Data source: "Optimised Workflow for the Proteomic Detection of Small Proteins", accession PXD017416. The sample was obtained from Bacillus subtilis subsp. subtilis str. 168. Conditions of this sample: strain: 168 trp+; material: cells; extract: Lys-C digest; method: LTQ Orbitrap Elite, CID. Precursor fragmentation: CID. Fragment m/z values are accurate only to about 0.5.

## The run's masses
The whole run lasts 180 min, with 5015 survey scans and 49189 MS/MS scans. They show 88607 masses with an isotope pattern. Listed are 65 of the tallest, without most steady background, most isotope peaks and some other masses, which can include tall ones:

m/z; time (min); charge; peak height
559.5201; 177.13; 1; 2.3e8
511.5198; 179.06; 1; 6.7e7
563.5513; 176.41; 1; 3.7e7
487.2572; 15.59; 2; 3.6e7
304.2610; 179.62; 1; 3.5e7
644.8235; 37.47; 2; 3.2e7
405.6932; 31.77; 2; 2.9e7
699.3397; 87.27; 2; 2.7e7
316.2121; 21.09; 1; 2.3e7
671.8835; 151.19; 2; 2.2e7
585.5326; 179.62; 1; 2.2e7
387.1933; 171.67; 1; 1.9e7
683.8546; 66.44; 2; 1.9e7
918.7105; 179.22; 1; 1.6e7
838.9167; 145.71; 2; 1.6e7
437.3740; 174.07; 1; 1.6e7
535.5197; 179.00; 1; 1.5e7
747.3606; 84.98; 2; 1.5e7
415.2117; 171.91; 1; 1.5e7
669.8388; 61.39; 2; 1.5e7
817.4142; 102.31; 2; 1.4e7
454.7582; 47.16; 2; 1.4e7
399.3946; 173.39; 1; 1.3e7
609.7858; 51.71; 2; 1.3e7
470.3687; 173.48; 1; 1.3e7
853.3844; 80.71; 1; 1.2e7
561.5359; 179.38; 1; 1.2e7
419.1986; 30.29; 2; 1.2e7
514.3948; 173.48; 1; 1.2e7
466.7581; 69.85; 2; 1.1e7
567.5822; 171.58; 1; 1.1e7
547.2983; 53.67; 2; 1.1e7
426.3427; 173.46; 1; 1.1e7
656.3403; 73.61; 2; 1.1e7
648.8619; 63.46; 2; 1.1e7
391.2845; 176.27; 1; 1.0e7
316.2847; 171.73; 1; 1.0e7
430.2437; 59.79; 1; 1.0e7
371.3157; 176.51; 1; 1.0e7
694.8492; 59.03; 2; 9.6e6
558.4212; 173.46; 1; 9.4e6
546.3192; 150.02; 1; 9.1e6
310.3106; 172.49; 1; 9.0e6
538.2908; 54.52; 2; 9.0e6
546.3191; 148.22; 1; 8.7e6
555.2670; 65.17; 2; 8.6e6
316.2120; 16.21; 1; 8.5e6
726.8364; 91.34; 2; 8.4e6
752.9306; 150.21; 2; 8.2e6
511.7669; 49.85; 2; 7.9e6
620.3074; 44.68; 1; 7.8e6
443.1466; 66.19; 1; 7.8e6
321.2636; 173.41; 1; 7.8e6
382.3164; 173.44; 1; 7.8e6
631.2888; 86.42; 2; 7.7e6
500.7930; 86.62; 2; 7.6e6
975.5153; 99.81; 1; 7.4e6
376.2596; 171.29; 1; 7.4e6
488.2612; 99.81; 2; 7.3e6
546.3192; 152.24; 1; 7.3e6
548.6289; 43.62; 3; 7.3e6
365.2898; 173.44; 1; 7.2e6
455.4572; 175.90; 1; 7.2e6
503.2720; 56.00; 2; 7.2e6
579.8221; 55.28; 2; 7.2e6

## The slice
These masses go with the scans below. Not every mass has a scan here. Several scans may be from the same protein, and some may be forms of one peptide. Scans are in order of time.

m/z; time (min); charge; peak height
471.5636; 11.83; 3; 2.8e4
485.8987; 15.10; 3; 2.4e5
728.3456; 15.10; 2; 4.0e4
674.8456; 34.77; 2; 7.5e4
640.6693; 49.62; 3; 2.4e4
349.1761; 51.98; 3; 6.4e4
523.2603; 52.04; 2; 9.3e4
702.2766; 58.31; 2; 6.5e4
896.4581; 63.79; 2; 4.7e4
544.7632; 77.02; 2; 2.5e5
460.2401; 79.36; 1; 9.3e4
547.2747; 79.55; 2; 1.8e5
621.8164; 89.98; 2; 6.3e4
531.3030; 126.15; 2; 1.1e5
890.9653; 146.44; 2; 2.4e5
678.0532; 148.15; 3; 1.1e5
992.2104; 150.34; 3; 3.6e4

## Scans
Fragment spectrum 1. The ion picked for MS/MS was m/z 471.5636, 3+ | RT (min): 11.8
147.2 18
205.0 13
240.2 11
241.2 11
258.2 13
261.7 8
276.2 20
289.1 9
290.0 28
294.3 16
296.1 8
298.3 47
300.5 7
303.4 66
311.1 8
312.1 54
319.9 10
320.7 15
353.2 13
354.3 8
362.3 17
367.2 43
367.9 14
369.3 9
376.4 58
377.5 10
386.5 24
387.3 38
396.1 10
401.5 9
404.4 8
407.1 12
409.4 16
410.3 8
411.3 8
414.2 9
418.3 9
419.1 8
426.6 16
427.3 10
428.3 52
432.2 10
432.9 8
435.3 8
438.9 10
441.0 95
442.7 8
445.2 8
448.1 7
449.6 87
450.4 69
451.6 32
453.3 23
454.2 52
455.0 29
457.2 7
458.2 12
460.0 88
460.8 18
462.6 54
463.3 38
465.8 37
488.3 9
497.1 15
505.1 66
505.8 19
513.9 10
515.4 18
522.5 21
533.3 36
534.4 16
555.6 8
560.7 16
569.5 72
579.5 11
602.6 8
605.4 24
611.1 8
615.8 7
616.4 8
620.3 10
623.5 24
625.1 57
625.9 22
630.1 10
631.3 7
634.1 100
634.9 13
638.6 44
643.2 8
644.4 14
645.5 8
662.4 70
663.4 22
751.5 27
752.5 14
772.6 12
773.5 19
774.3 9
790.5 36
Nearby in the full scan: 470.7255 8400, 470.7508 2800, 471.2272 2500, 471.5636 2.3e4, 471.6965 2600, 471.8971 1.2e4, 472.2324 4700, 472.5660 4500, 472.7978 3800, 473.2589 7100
Fragment annotation:
  147.2 y1
  276.2 y2
  404.4 y3
  533.3 y4
  662.4 y5
  790.5 y6
  396.1 y6(2+)
  638.6 y10(2+)
  294.3 b2
  409.4 b3
  522.5 b4
  261.7 b4(2+)
  623.5 b5
  312.1 b5(2+)
  751.5 b6
  376.4 b6(2+)
  441.0 b7(2+)
  569.5 b9(2+)
  634.1 b10(2+)
  465.8 prec-H2O(3+)
  534.4 y4 isotope
  663.4 y5 isotope
  752.5 b6 isotope
Leading candidate: HRDLTQEEQEK 99%
Source protein: Glutamate--tRNA ligase (gltX, P22250)

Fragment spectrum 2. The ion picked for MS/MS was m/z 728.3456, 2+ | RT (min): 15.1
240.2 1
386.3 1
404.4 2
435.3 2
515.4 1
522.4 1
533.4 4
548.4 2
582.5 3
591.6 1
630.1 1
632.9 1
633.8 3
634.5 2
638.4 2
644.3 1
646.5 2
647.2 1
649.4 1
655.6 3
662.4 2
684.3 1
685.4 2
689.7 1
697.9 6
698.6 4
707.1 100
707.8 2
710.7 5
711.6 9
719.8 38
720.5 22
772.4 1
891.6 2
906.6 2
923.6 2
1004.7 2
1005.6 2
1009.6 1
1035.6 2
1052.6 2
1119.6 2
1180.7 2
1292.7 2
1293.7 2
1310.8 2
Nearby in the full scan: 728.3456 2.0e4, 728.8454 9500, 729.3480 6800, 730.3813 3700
Relative to scan 1, the neutral mass is about 43.01 Da heavier. Recurring here: that scan's y3, y4 and y5. Shifted by that mass, divided by the ion's charge: that scan's b10(2+) to 655.6.
Fragment annotation:
  404.4 y3
  533.4 y4
  662.4 y5
  1004.7 y8
  923.6 b7
  1052.6 b8
  655.6 b10(2+)
  435.3 b3-NH3
  1035.6 b8-NH3
  1292.7 b10-NH3
  1293.7 b10-NH3 isotope
Leading candidate: (carb)-HRDLTQEEQEK 85%
Source protein: Glutamate--tRNA ligase (gltX, P22250)

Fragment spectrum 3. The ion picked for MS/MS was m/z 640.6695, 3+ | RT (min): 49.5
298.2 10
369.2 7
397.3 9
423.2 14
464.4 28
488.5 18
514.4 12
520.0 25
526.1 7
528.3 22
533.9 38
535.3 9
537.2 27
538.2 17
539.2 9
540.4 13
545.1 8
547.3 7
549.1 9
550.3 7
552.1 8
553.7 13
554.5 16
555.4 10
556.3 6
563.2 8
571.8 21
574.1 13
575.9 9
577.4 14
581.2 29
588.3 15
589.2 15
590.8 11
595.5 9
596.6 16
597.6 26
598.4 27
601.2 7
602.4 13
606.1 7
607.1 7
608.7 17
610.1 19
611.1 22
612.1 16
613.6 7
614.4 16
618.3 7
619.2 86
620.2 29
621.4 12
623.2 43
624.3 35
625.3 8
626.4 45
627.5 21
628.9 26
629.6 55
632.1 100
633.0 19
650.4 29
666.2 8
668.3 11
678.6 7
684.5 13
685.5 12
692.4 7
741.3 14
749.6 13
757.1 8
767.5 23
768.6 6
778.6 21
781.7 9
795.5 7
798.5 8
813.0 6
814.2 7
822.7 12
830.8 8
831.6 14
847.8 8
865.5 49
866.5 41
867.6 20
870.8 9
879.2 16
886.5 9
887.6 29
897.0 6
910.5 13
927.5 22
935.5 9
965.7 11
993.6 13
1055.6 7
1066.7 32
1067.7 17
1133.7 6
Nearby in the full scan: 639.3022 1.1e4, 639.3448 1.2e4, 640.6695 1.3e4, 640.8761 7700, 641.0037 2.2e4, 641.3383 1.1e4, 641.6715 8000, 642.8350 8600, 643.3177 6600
Fragment annotation:
  423.2 y3
  537.2 y4
  650.4 y5
  778.6 y6
  865.5 y7
  993.6 y8
  619.2 y11(2+)
  684.5 b5
  741.3 b6
  798.5 b7
  927.5 b8
  464.4 b8(2+)
  1055.6 b9
  528.3 b9(2+)
  571.8 b10(2+)
  692.4 b12(2+)
  749.6 b13(2+)
  887.6 b15(2+)
Leading candidate: (carb)-KRNIEGGEQSQLNYLK 50%; K(carb)RNIEGGEQSQLNYLK 30%
The site of the modification is ambiguous.
Source protein: Glutamate--tRNA ligase (gltX, P22250), if the peptide is right

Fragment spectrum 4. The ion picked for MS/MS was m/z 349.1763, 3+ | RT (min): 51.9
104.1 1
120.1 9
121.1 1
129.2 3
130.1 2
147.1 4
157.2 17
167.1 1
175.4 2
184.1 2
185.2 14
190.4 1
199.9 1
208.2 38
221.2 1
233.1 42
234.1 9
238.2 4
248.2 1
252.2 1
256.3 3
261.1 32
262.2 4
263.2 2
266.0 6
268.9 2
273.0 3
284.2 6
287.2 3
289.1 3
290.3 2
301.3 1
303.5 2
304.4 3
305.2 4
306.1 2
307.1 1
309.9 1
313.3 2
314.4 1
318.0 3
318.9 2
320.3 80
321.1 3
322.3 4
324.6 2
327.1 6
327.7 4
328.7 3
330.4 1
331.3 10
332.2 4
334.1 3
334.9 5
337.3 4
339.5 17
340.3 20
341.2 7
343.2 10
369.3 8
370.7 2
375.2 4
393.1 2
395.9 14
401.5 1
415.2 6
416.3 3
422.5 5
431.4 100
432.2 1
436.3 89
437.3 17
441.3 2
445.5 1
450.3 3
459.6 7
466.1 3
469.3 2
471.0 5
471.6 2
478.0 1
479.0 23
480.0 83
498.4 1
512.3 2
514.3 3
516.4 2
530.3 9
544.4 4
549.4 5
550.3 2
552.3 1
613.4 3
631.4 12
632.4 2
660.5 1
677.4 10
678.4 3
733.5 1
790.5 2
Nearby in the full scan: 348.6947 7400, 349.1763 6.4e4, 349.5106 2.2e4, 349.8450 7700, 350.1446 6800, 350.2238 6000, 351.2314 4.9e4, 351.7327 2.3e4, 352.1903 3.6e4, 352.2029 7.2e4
Fragment annotation:
  147.1 y1
  284.2 y2
  415.2 y3
  208.2 y3(2+)
  530.3 y4
  677.4 y5
  339.5 y5(2+)
  395.9 y6(2+)
  431.4 y7(2+)
  480.0 y8(2+)
  320.3 y8(3+)
  185.2 b2
  256.3 b3
  369.3 b4
  631.4 b6
  450.3 b8(2+)
  238.2 b3-H2O
  613.4 b6-H2O
  157.2 a2
  343.2 prec-H2O(3+)
  120.1 immonium F
  632.4 b6 isotope
  678.4 y5 isotope
Leading candidate: SPALFDMHK 99%
Source protein: Glutamate--tRNA ligase (gltX, P22250)

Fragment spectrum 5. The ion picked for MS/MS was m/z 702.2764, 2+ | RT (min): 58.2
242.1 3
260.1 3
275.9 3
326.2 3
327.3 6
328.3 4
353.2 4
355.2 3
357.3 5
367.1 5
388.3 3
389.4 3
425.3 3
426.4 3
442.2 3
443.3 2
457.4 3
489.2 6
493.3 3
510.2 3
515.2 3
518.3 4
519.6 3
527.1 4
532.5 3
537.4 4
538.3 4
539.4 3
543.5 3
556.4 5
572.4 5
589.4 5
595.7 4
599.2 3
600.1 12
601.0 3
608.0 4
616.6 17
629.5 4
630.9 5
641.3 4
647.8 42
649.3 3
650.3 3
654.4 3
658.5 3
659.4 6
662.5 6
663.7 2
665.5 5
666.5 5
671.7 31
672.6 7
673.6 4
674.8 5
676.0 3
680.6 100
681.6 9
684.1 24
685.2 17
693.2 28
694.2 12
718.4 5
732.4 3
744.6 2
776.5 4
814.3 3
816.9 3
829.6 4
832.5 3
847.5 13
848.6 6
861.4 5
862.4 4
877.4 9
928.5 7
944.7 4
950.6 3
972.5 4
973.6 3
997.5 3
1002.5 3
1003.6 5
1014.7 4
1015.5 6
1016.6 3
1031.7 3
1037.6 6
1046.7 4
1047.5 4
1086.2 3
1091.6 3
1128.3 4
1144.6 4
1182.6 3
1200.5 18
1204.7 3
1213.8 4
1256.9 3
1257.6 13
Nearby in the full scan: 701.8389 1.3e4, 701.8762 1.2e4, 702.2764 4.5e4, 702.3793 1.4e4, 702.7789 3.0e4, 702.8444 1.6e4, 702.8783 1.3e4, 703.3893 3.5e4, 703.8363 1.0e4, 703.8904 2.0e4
Fragment annotation:
  389.4 y3
  518.3 y4
  647.8 y5
  776.5 y6
  877.4 y7
  1037.6 y8
  1200.5 y9
  367.1 b2
  1015.5 b7
  1257.6 b9
  1182.6 y9-H2O
  997.5 b7-H2O
  600.1 a4
  693.2 prec-H2O(2+)
  1016.6 b7 isotope
Leading candidate: (carb)-C(cam)YC(cam)TEEELEK 90%
Source protein: Glutamate--tRNA ligase (gltX, P22250)

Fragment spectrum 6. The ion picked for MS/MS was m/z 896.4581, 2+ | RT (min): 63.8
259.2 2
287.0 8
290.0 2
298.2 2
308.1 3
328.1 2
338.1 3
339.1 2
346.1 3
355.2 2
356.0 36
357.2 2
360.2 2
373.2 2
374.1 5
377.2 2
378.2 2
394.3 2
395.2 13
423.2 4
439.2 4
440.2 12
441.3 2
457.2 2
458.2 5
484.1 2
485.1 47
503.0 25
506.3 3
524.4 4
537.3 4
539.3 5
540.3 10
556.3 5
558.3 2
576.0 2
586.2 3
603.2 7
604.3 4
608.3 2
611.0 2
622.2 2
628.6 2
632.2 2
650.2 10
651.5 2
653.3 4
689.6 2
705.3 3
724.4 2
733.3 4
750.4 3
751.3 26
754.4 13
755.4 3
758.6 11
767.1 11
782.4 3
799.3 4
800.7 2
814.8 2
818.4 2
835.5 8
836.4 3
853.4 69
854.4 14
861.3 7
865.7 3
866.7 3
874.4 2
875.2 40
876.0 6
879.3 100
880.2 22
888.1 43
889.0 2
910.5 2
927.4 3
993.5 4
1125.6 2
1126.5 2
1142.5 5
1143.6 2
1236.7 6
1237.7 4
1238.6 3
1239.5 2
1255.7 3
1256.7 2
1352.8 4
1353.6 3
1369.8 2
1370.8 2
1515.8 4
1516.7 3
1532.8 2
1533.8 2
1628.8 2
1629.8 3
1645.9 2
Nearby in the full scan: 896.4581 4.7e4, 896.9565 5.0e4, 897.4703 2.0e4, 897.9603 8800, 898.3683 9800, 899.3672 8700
Fragment annotation: no ion series assigned
Leading candidate: no peptide assigned

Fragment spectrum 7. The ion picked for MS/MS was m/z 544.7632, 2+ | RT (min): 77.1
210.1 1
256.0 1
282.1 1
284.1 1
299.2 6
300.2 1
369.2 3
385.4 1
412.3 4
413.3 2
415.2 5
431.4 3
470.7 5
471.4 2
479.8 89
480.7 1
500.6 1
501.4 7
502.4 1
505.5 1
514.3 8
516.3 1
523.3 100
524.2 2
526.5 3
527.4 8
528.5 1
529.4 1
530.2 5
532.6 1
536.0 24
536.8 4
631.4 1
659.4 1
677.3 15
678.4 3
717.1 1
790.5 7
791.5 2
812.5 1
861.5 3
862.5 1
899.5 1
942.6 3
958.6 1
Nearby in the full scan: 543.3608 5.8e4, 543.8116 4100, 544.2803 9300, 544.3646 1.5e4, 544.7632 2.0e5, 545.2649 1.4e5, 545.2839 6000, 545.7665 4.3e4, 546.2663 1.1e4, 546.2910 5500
Compared with scan 4, the neutral mass is about 43.00 Da heavier. The peaks in common include scan 4's y3, y4, y5, y7(2+) and y8(2+). Moved by the same mass: scan 4's b3 to 299.2, b4 to 412.3.
Fragment annotation:
  415.2 y3
  530.2 y4
  677.3 y5
  790.5 y6
  861.5 y7
  431.4 y7(2+)
  479.8 y8(2+)
  299.2 b3
  412.3 b4
  942.6 b8
  470.7 y8-H2O(2+)
  536.0 prec-H2O(2+)
  678.4 y5 isotope
  791.5 y6 isotope
  862.5 y7 isotope
Leading candidate: (carb)-SPALFDMHK 85%
Source protein: Glutamate--tRNA ligase (gltX, P22250)

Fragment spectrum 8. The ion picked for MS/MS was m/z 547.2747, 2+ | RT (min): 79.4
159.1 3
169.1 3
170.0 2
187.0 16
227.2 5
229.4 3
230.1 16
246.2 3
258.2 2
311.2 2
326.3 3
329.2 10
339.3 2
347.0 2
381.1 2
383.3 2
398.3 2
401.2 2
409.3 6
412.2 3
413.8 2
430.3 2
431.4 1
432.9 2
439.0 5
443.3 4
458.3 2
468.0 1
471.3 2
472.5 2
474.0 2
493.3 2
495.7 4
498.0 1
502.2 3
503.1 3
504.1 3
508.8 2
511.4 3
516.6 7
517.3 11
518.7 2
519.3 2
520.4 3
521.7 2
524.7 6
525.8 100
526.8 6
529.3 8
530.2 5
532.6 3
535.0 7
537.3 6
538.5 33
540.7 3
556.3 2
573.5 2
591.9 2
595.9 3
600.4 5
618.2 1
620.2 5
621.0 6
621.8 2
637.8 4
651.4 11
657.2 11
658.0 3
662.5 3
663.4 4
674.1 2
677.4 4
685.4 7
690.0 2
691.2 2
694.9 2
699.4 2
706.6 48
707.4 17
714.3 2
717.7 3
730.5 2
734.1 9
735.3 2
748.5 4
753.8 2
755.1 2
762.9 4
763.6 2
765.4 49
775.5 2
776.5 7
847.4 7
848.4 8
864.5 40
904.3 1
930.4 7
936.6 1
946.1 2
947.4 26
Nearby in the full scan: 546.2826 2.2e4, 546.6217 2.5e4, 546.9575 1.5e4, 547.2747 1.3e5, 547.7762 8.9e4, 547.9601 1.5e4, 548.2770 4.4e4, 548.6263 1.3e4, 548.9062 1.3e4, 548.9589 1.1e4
Fragment annotation:
  246.2 y2
  409.3 y3
  537.3 y4
  651.4 y5
  765.4 y6
  864.5 y7
  230.1 b1
  329.2 b2
  443.3 b3
  685.4 b5
  848.4 b6
  947.4 b7
  847.4 y7-NH3
  311.2 b2-H2O
  930.4 b7-NH3
  529.3 a4
  538.5 prec-H2O(2+)
  159.1 immonium W
Leading candidate: (carb)-WVNNQYVK 90%
Source protein: Glutamate--tRNA ligase (gltX, P22250)

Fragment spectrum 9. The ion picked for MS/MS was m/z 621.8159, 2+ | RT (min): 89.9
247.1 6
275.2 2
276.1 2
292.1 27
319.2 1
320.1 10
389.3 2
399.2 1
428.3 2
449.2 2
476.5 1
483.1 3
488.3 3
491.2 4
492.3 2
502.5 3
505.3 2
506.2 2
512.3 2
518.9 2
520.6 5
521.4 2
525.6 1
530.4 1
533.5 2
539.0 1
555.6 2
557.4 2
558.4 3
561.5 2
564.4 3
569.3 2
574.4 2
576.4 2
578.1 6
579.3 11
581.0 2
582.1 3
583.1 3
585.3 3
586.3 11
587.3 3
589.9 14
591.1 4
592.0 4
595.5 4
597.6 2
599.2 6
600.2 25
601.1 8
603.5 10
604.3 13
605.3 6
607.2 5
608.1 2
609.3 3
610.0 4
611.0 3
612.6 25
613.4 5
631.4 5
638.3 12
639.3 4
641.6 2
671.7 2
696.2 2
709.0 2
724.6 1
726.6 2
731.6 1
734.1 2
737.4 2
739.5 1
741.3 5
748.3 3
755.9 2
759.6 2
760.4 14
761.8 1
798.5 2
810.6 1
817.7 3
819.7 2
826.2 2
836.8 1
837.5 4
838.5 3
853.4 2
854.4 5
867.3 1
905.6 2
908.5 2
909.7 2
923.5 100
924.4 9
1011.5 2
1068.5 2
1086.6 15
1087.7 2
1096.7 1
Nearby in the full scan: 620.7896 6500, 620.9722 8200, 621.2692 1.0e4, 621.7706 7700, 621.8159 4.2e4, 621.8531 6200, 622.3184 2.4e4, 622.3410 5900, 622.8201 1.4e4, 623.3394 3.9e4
Fragment annotation:
  389.3 y3
  502.5 y4
  631.4 y5
  760.4 y6
  923.5 y7
  1086.6 y8
  320.1 b2
  741.3 b5
  854.4 b6
  292.1 a2
  924.4 y7 isotope
  1087.7 y8 isotope
Leading candidate: (cam)-VYYEELLEK 85%
Source protein: Glutamate--tRNA ligase (gltX, P22250)

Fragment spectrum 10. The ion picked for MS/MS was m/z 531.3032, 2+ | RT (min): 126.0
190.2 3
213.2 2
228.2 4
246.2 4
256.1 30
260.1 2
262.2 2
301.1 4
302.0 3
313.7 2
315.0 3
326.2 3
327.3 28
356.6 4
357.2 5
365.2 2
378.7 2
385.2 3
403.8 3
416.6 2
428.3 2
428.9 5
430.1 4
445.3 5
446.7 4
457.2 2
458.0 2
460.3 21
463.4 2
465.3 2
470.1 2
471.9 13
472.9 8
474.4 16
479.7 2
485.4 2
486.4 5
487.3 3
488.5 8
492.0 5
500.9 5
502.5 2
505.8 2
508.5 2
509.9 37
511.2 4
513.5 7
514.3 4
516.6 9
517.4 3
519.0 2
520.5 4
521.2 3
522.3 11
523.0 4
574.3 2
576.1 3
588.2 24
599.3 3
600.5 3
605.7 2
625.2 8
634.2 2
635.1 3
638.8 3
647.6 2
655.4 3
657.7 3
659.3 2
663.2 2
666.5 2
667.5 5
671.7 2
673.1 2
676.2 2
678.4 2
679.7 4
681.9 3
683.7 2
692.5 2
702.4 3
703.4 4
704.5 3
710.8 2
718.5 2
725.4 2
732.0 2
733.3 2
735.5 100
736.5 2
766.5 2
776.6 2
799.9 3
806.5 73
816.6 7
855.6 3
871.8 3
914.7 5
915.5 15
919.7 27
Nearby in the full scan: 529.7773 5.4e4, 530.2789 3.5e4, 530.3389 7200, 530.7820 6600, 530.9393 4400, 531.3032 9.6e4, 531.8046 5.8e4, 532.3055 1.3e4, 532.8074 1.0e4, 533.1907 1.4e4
Fragment annotation:
  246.2 y2
  735.5 y6
  806.5 y7
  919.7 y8
  460.3 y8(2+)
  256.1 b2
  327.3 b3
  703.4 b6
  816.6 b7
  915.5 b8
  474.4 y4 or b4
  588.2 y5 or b5
  522.3 prec-H2O(2+)
  736.5 y6 isotope
Leading candidate: (carb)-VIAFNDIVK 85%
Source protein: Glutamate--tRNA ligase (gltX, P22250)

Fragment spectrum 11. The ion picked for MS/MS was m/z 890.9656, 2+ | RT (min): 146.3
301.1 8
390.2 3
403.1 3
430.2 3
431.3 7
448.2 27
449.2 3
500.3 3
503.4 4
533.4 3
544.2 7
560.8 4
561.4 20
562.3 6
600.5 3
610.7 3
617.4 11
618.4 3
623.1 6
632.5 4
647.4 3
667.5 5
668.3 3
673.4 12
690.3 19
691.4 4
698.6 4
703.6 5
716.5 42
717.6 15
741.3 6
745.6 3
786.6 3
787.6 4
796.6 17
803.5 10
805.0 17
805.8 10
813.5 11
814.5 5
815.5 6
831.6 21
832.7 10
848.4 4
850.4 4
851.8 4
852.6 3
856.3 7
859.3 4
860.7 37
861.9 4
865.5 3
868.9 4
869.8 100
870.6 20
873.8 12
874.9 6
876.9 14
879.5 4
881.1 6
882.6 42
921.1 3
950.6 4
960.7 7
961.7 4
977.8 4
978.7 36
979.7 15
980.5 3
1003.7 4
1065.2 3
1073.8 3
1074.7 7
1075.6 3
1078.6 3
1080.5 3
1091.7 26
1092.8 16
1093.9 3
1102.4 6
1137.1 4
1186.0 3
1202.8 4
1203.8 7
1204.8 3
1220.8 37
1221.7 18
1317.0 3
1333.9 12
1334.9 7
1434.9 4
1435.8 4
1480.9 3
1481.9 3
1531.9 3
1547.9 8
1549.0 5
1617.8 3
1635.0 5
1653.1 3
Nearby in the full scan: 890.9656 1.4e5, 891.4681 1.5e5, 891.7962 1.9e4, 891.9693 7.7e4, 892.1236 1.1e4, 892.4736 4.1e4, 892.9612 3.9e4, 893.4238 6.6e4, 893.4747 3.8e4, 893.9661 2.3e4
Fragment annotation:
  503.4 y4
  617.4 y5
  716.5 y6
  831.6 y7
  978.7 y8
  1091.7 y9
  1220.8 y10
  1333.9 y11
  1480.9 y12
  805.0 y13(2+)
  301.1 b2
  448.2 b3
  561.4 b4
  690.3 b5
  803.5 b6
  950.6 b7
  1434.9 b11
  1547.9 b12
  1635.0 b13
  600.5 y5-NH3
  698.6 y6-H2O
  813.5 y7-H2O
  960.7 y8-H2O
  1073.8 y9-H2O
  1074.7 y9-NH3
  1202.8 y10-H2O
  430.2 b3-H2O
  431.3 b3-NH3
  544.2 b4-NH3
  673.4 b5-NH3
  786.6 b6-NH3
  1617.8 b13-NH3
  533.4 a4
  449.2 b3 isotope
  562.3 b4 isotope
  618.4 y5 isotope
  691.4 b5 isotope
  717.6 y6 isotope
  832.7 y7 isotope
  979.7 y8 isotope
  1075.6 y9-NH3 isotope
  1092.8 y9 isotope
  1221.7 y10 isotope
  1334.9 y11 isotope
  1435.8 b11 isotope
  1481.9 y12 isotope
  1549.0 b12 isotope
Leading candidate: (carb)-EQFIEIFDVNRLSK 90%
Source protein: Glutamate--tRNA ligase (gltX, P22250)

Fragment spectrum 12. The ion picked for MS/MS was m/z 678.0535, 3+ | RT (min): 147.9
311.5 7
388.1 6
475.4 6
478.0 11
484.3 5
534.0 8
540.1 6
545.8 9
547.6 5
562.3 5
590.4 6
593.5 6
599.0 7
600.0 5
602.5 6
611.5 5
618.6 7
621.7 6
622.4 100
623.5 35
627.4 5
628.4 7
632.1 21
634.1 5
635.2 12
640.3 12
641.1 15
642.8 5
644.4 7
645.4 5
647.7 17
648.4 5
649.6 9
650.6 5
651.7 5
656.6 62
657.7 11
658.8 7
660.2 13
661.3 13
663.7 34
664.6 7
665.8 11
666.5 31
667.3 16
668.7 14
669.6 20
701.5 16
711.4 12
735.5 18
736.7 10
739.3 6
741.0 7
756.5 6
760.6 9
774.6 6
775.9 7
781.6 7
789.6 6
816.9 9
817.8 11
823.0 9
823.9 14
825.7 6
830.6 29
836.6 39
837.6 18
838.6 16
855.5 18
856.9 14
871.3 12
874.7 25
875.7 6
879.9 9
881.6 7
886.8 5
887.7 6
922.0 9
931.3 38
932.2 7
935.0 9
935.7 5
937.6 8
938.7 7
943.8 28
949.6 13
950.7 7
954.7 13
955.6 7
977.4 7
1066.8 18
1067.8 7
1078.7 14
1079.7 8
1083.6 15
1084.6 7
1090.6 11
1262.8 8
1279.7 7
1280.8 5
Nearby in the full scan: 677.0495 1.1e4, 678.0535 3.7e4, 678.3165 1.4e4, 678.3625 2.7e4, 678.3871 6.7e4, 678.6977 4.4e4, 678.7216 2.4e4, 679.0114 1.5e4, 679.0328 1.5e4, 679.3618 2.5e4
Fragment annotation:
  622.4 y5
  735.5 y6
  836.6 y7
  949.6 y8
  475.4 y8(2+)
  1078.7 y9
  760.6 y13(2+)
  874.7 y15(2+)
  931.3 y16(2+)
  628.4 b5
  756.5 b6
  855.5 b7
  954.7 b8
  478.0 b8(2+)
  1083.6 b9
  599.0 b10(2+)
  649.6 b11(2+)
  823.0 b14(2+)
  879.9 b15(2+)
  943.8 b16(2+)
  937.6 b8-NH3
  1279.7 b11-H2O
  623.5 y5 isotope
  837.6 y7 isotope
  950.7 y8 isotope
  955.6 b8 isotope
  1079.7 y9 isotope
  1084.6 b9 isotope
Leading candidate: (carb)-KLDLDQVVELTLPHLQK 80%; K(carb)LDLDQVVELTLPHLQK 10%
The site of the modification is ambiguous.
Source protein: Glutamate--tRNA ligase (gltX, P22250)

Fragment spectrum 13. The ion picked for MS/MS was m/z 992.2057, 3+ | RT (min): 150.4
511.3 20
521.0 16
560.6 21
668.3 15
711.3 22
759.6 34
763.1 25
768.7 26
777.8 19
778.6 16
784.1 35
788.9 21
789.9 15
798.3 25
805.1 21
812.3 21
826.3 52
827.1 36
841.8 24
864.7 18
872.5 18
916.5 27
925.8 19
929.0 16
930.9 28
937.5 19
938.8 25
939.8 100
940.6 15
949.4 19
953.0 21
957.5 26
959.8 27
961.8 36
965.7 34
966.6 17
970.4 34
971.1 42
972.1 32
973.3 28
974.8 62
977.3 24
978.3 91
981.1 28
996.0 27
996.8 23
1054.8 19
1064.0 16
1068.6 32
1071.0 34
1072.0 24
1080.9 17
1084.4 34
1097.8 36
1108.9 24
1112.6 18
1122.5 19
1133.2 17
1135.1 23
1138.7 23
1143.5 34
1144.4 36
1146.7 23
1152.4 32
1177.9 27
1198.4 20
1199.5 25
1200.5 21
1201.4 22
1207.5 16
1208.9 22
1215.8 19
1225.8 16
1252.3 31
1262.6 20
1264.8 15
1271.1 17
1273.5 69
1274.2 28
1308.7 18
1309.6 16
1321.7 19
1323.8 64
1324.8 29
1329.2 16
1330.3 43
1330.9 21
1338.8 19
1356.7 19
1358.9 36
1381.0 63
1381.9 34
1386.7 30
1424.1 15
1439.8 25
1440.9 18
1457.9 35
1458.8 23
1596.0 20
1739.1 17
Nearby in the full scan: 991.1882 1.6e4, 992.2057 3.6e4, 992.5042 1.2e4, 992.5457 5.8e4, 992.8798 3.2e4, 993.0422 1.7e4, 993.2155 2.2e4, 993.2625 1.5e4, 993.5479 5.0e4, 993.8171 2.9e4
Fragment annotation:
  1097.8 y10
  1323.8 y12
  1381.0 y13
  953.0 y18(2+)
  1271.1 y24(2+)
  1356.7 b12
  1457.9 b13
  798.3 b14(2+)
  826.3 b15(2+)
  939.8 b17(2+)
  996.0 b18(2+)
  1108.9 b20(2+)
  1152.4 b21(2+)
  1273.5 b23(2+)
  1386.7 b25(2+)
  1338.8 b12-H2O
  1143.5 b21-H2O(2+)
  759.6 y7 or y14(2+)
  1208.9 b22(2+) or y11-H2O
  1324.8 y12 isotope
  1381.9 y13 isotope
  1458.8 b13 isotope
Leading candidate: (carb)-LFMPIRVAVTGQTHGPELPQSIELIGK 55%
Source protein: Glutamate--tRNA ligase (gltX, P22250), if the peptide is right

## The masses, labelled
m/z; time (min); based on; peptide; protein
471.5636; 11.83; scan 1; HRDLTQEEQEK; gltX
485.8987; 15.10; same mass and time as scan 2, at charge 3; (carb)-HRDLTQEEQEK; gltX
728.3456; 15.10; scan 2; (carb)-HRDLTQEEQEK; gltX
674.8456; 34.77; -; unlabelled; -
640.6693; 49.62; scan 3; (carb)-KRNIEGGEQSQLNYLK (only a guess); gltX, if the peptide is right
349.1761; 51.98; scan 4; SPALFDMHK; gltX
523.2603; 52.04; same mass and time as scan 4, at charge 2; SPALFDMHK; gltX
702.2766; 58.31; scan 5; (carb)-C(cam)YC(cam)TEEELEK; gltX
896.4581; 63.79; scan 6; unlabelled; -
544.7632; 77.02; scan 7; (carb)-SPALFDMHK; gltX
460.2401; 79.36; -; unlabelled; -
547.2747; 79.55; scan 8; (carb)-WVNNQYVK; gltX
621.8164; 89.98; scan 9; (cam)-VYYEELLEK; gltX
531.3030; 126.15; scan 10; (carb)-VIAFNDIVK; gltX
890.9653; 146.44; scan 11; (carb)-EQFIEIFDVNRLSK; gltX
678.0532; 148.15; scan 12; (carb)-KLDLDQVVELTLPHLQK (site uncertain); gltX
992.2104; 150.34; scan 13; (carb)-LFMPIRVAVTGQTHGPELPQSIELIGK (uncertain); gltX, if the peptide is right

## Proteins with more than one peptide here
- Scans 1, 2, 4, 5, 7, 8, 9, 10, 11 and 12: 8 peptides of Glutamate--tRNA ligase (gltX, P22250). These scans cover residues 94-102, 108-117, 135-145, 164-172, 298-320 and 323-347 of its 483 residues. Scans 3 and 13 may belong here too.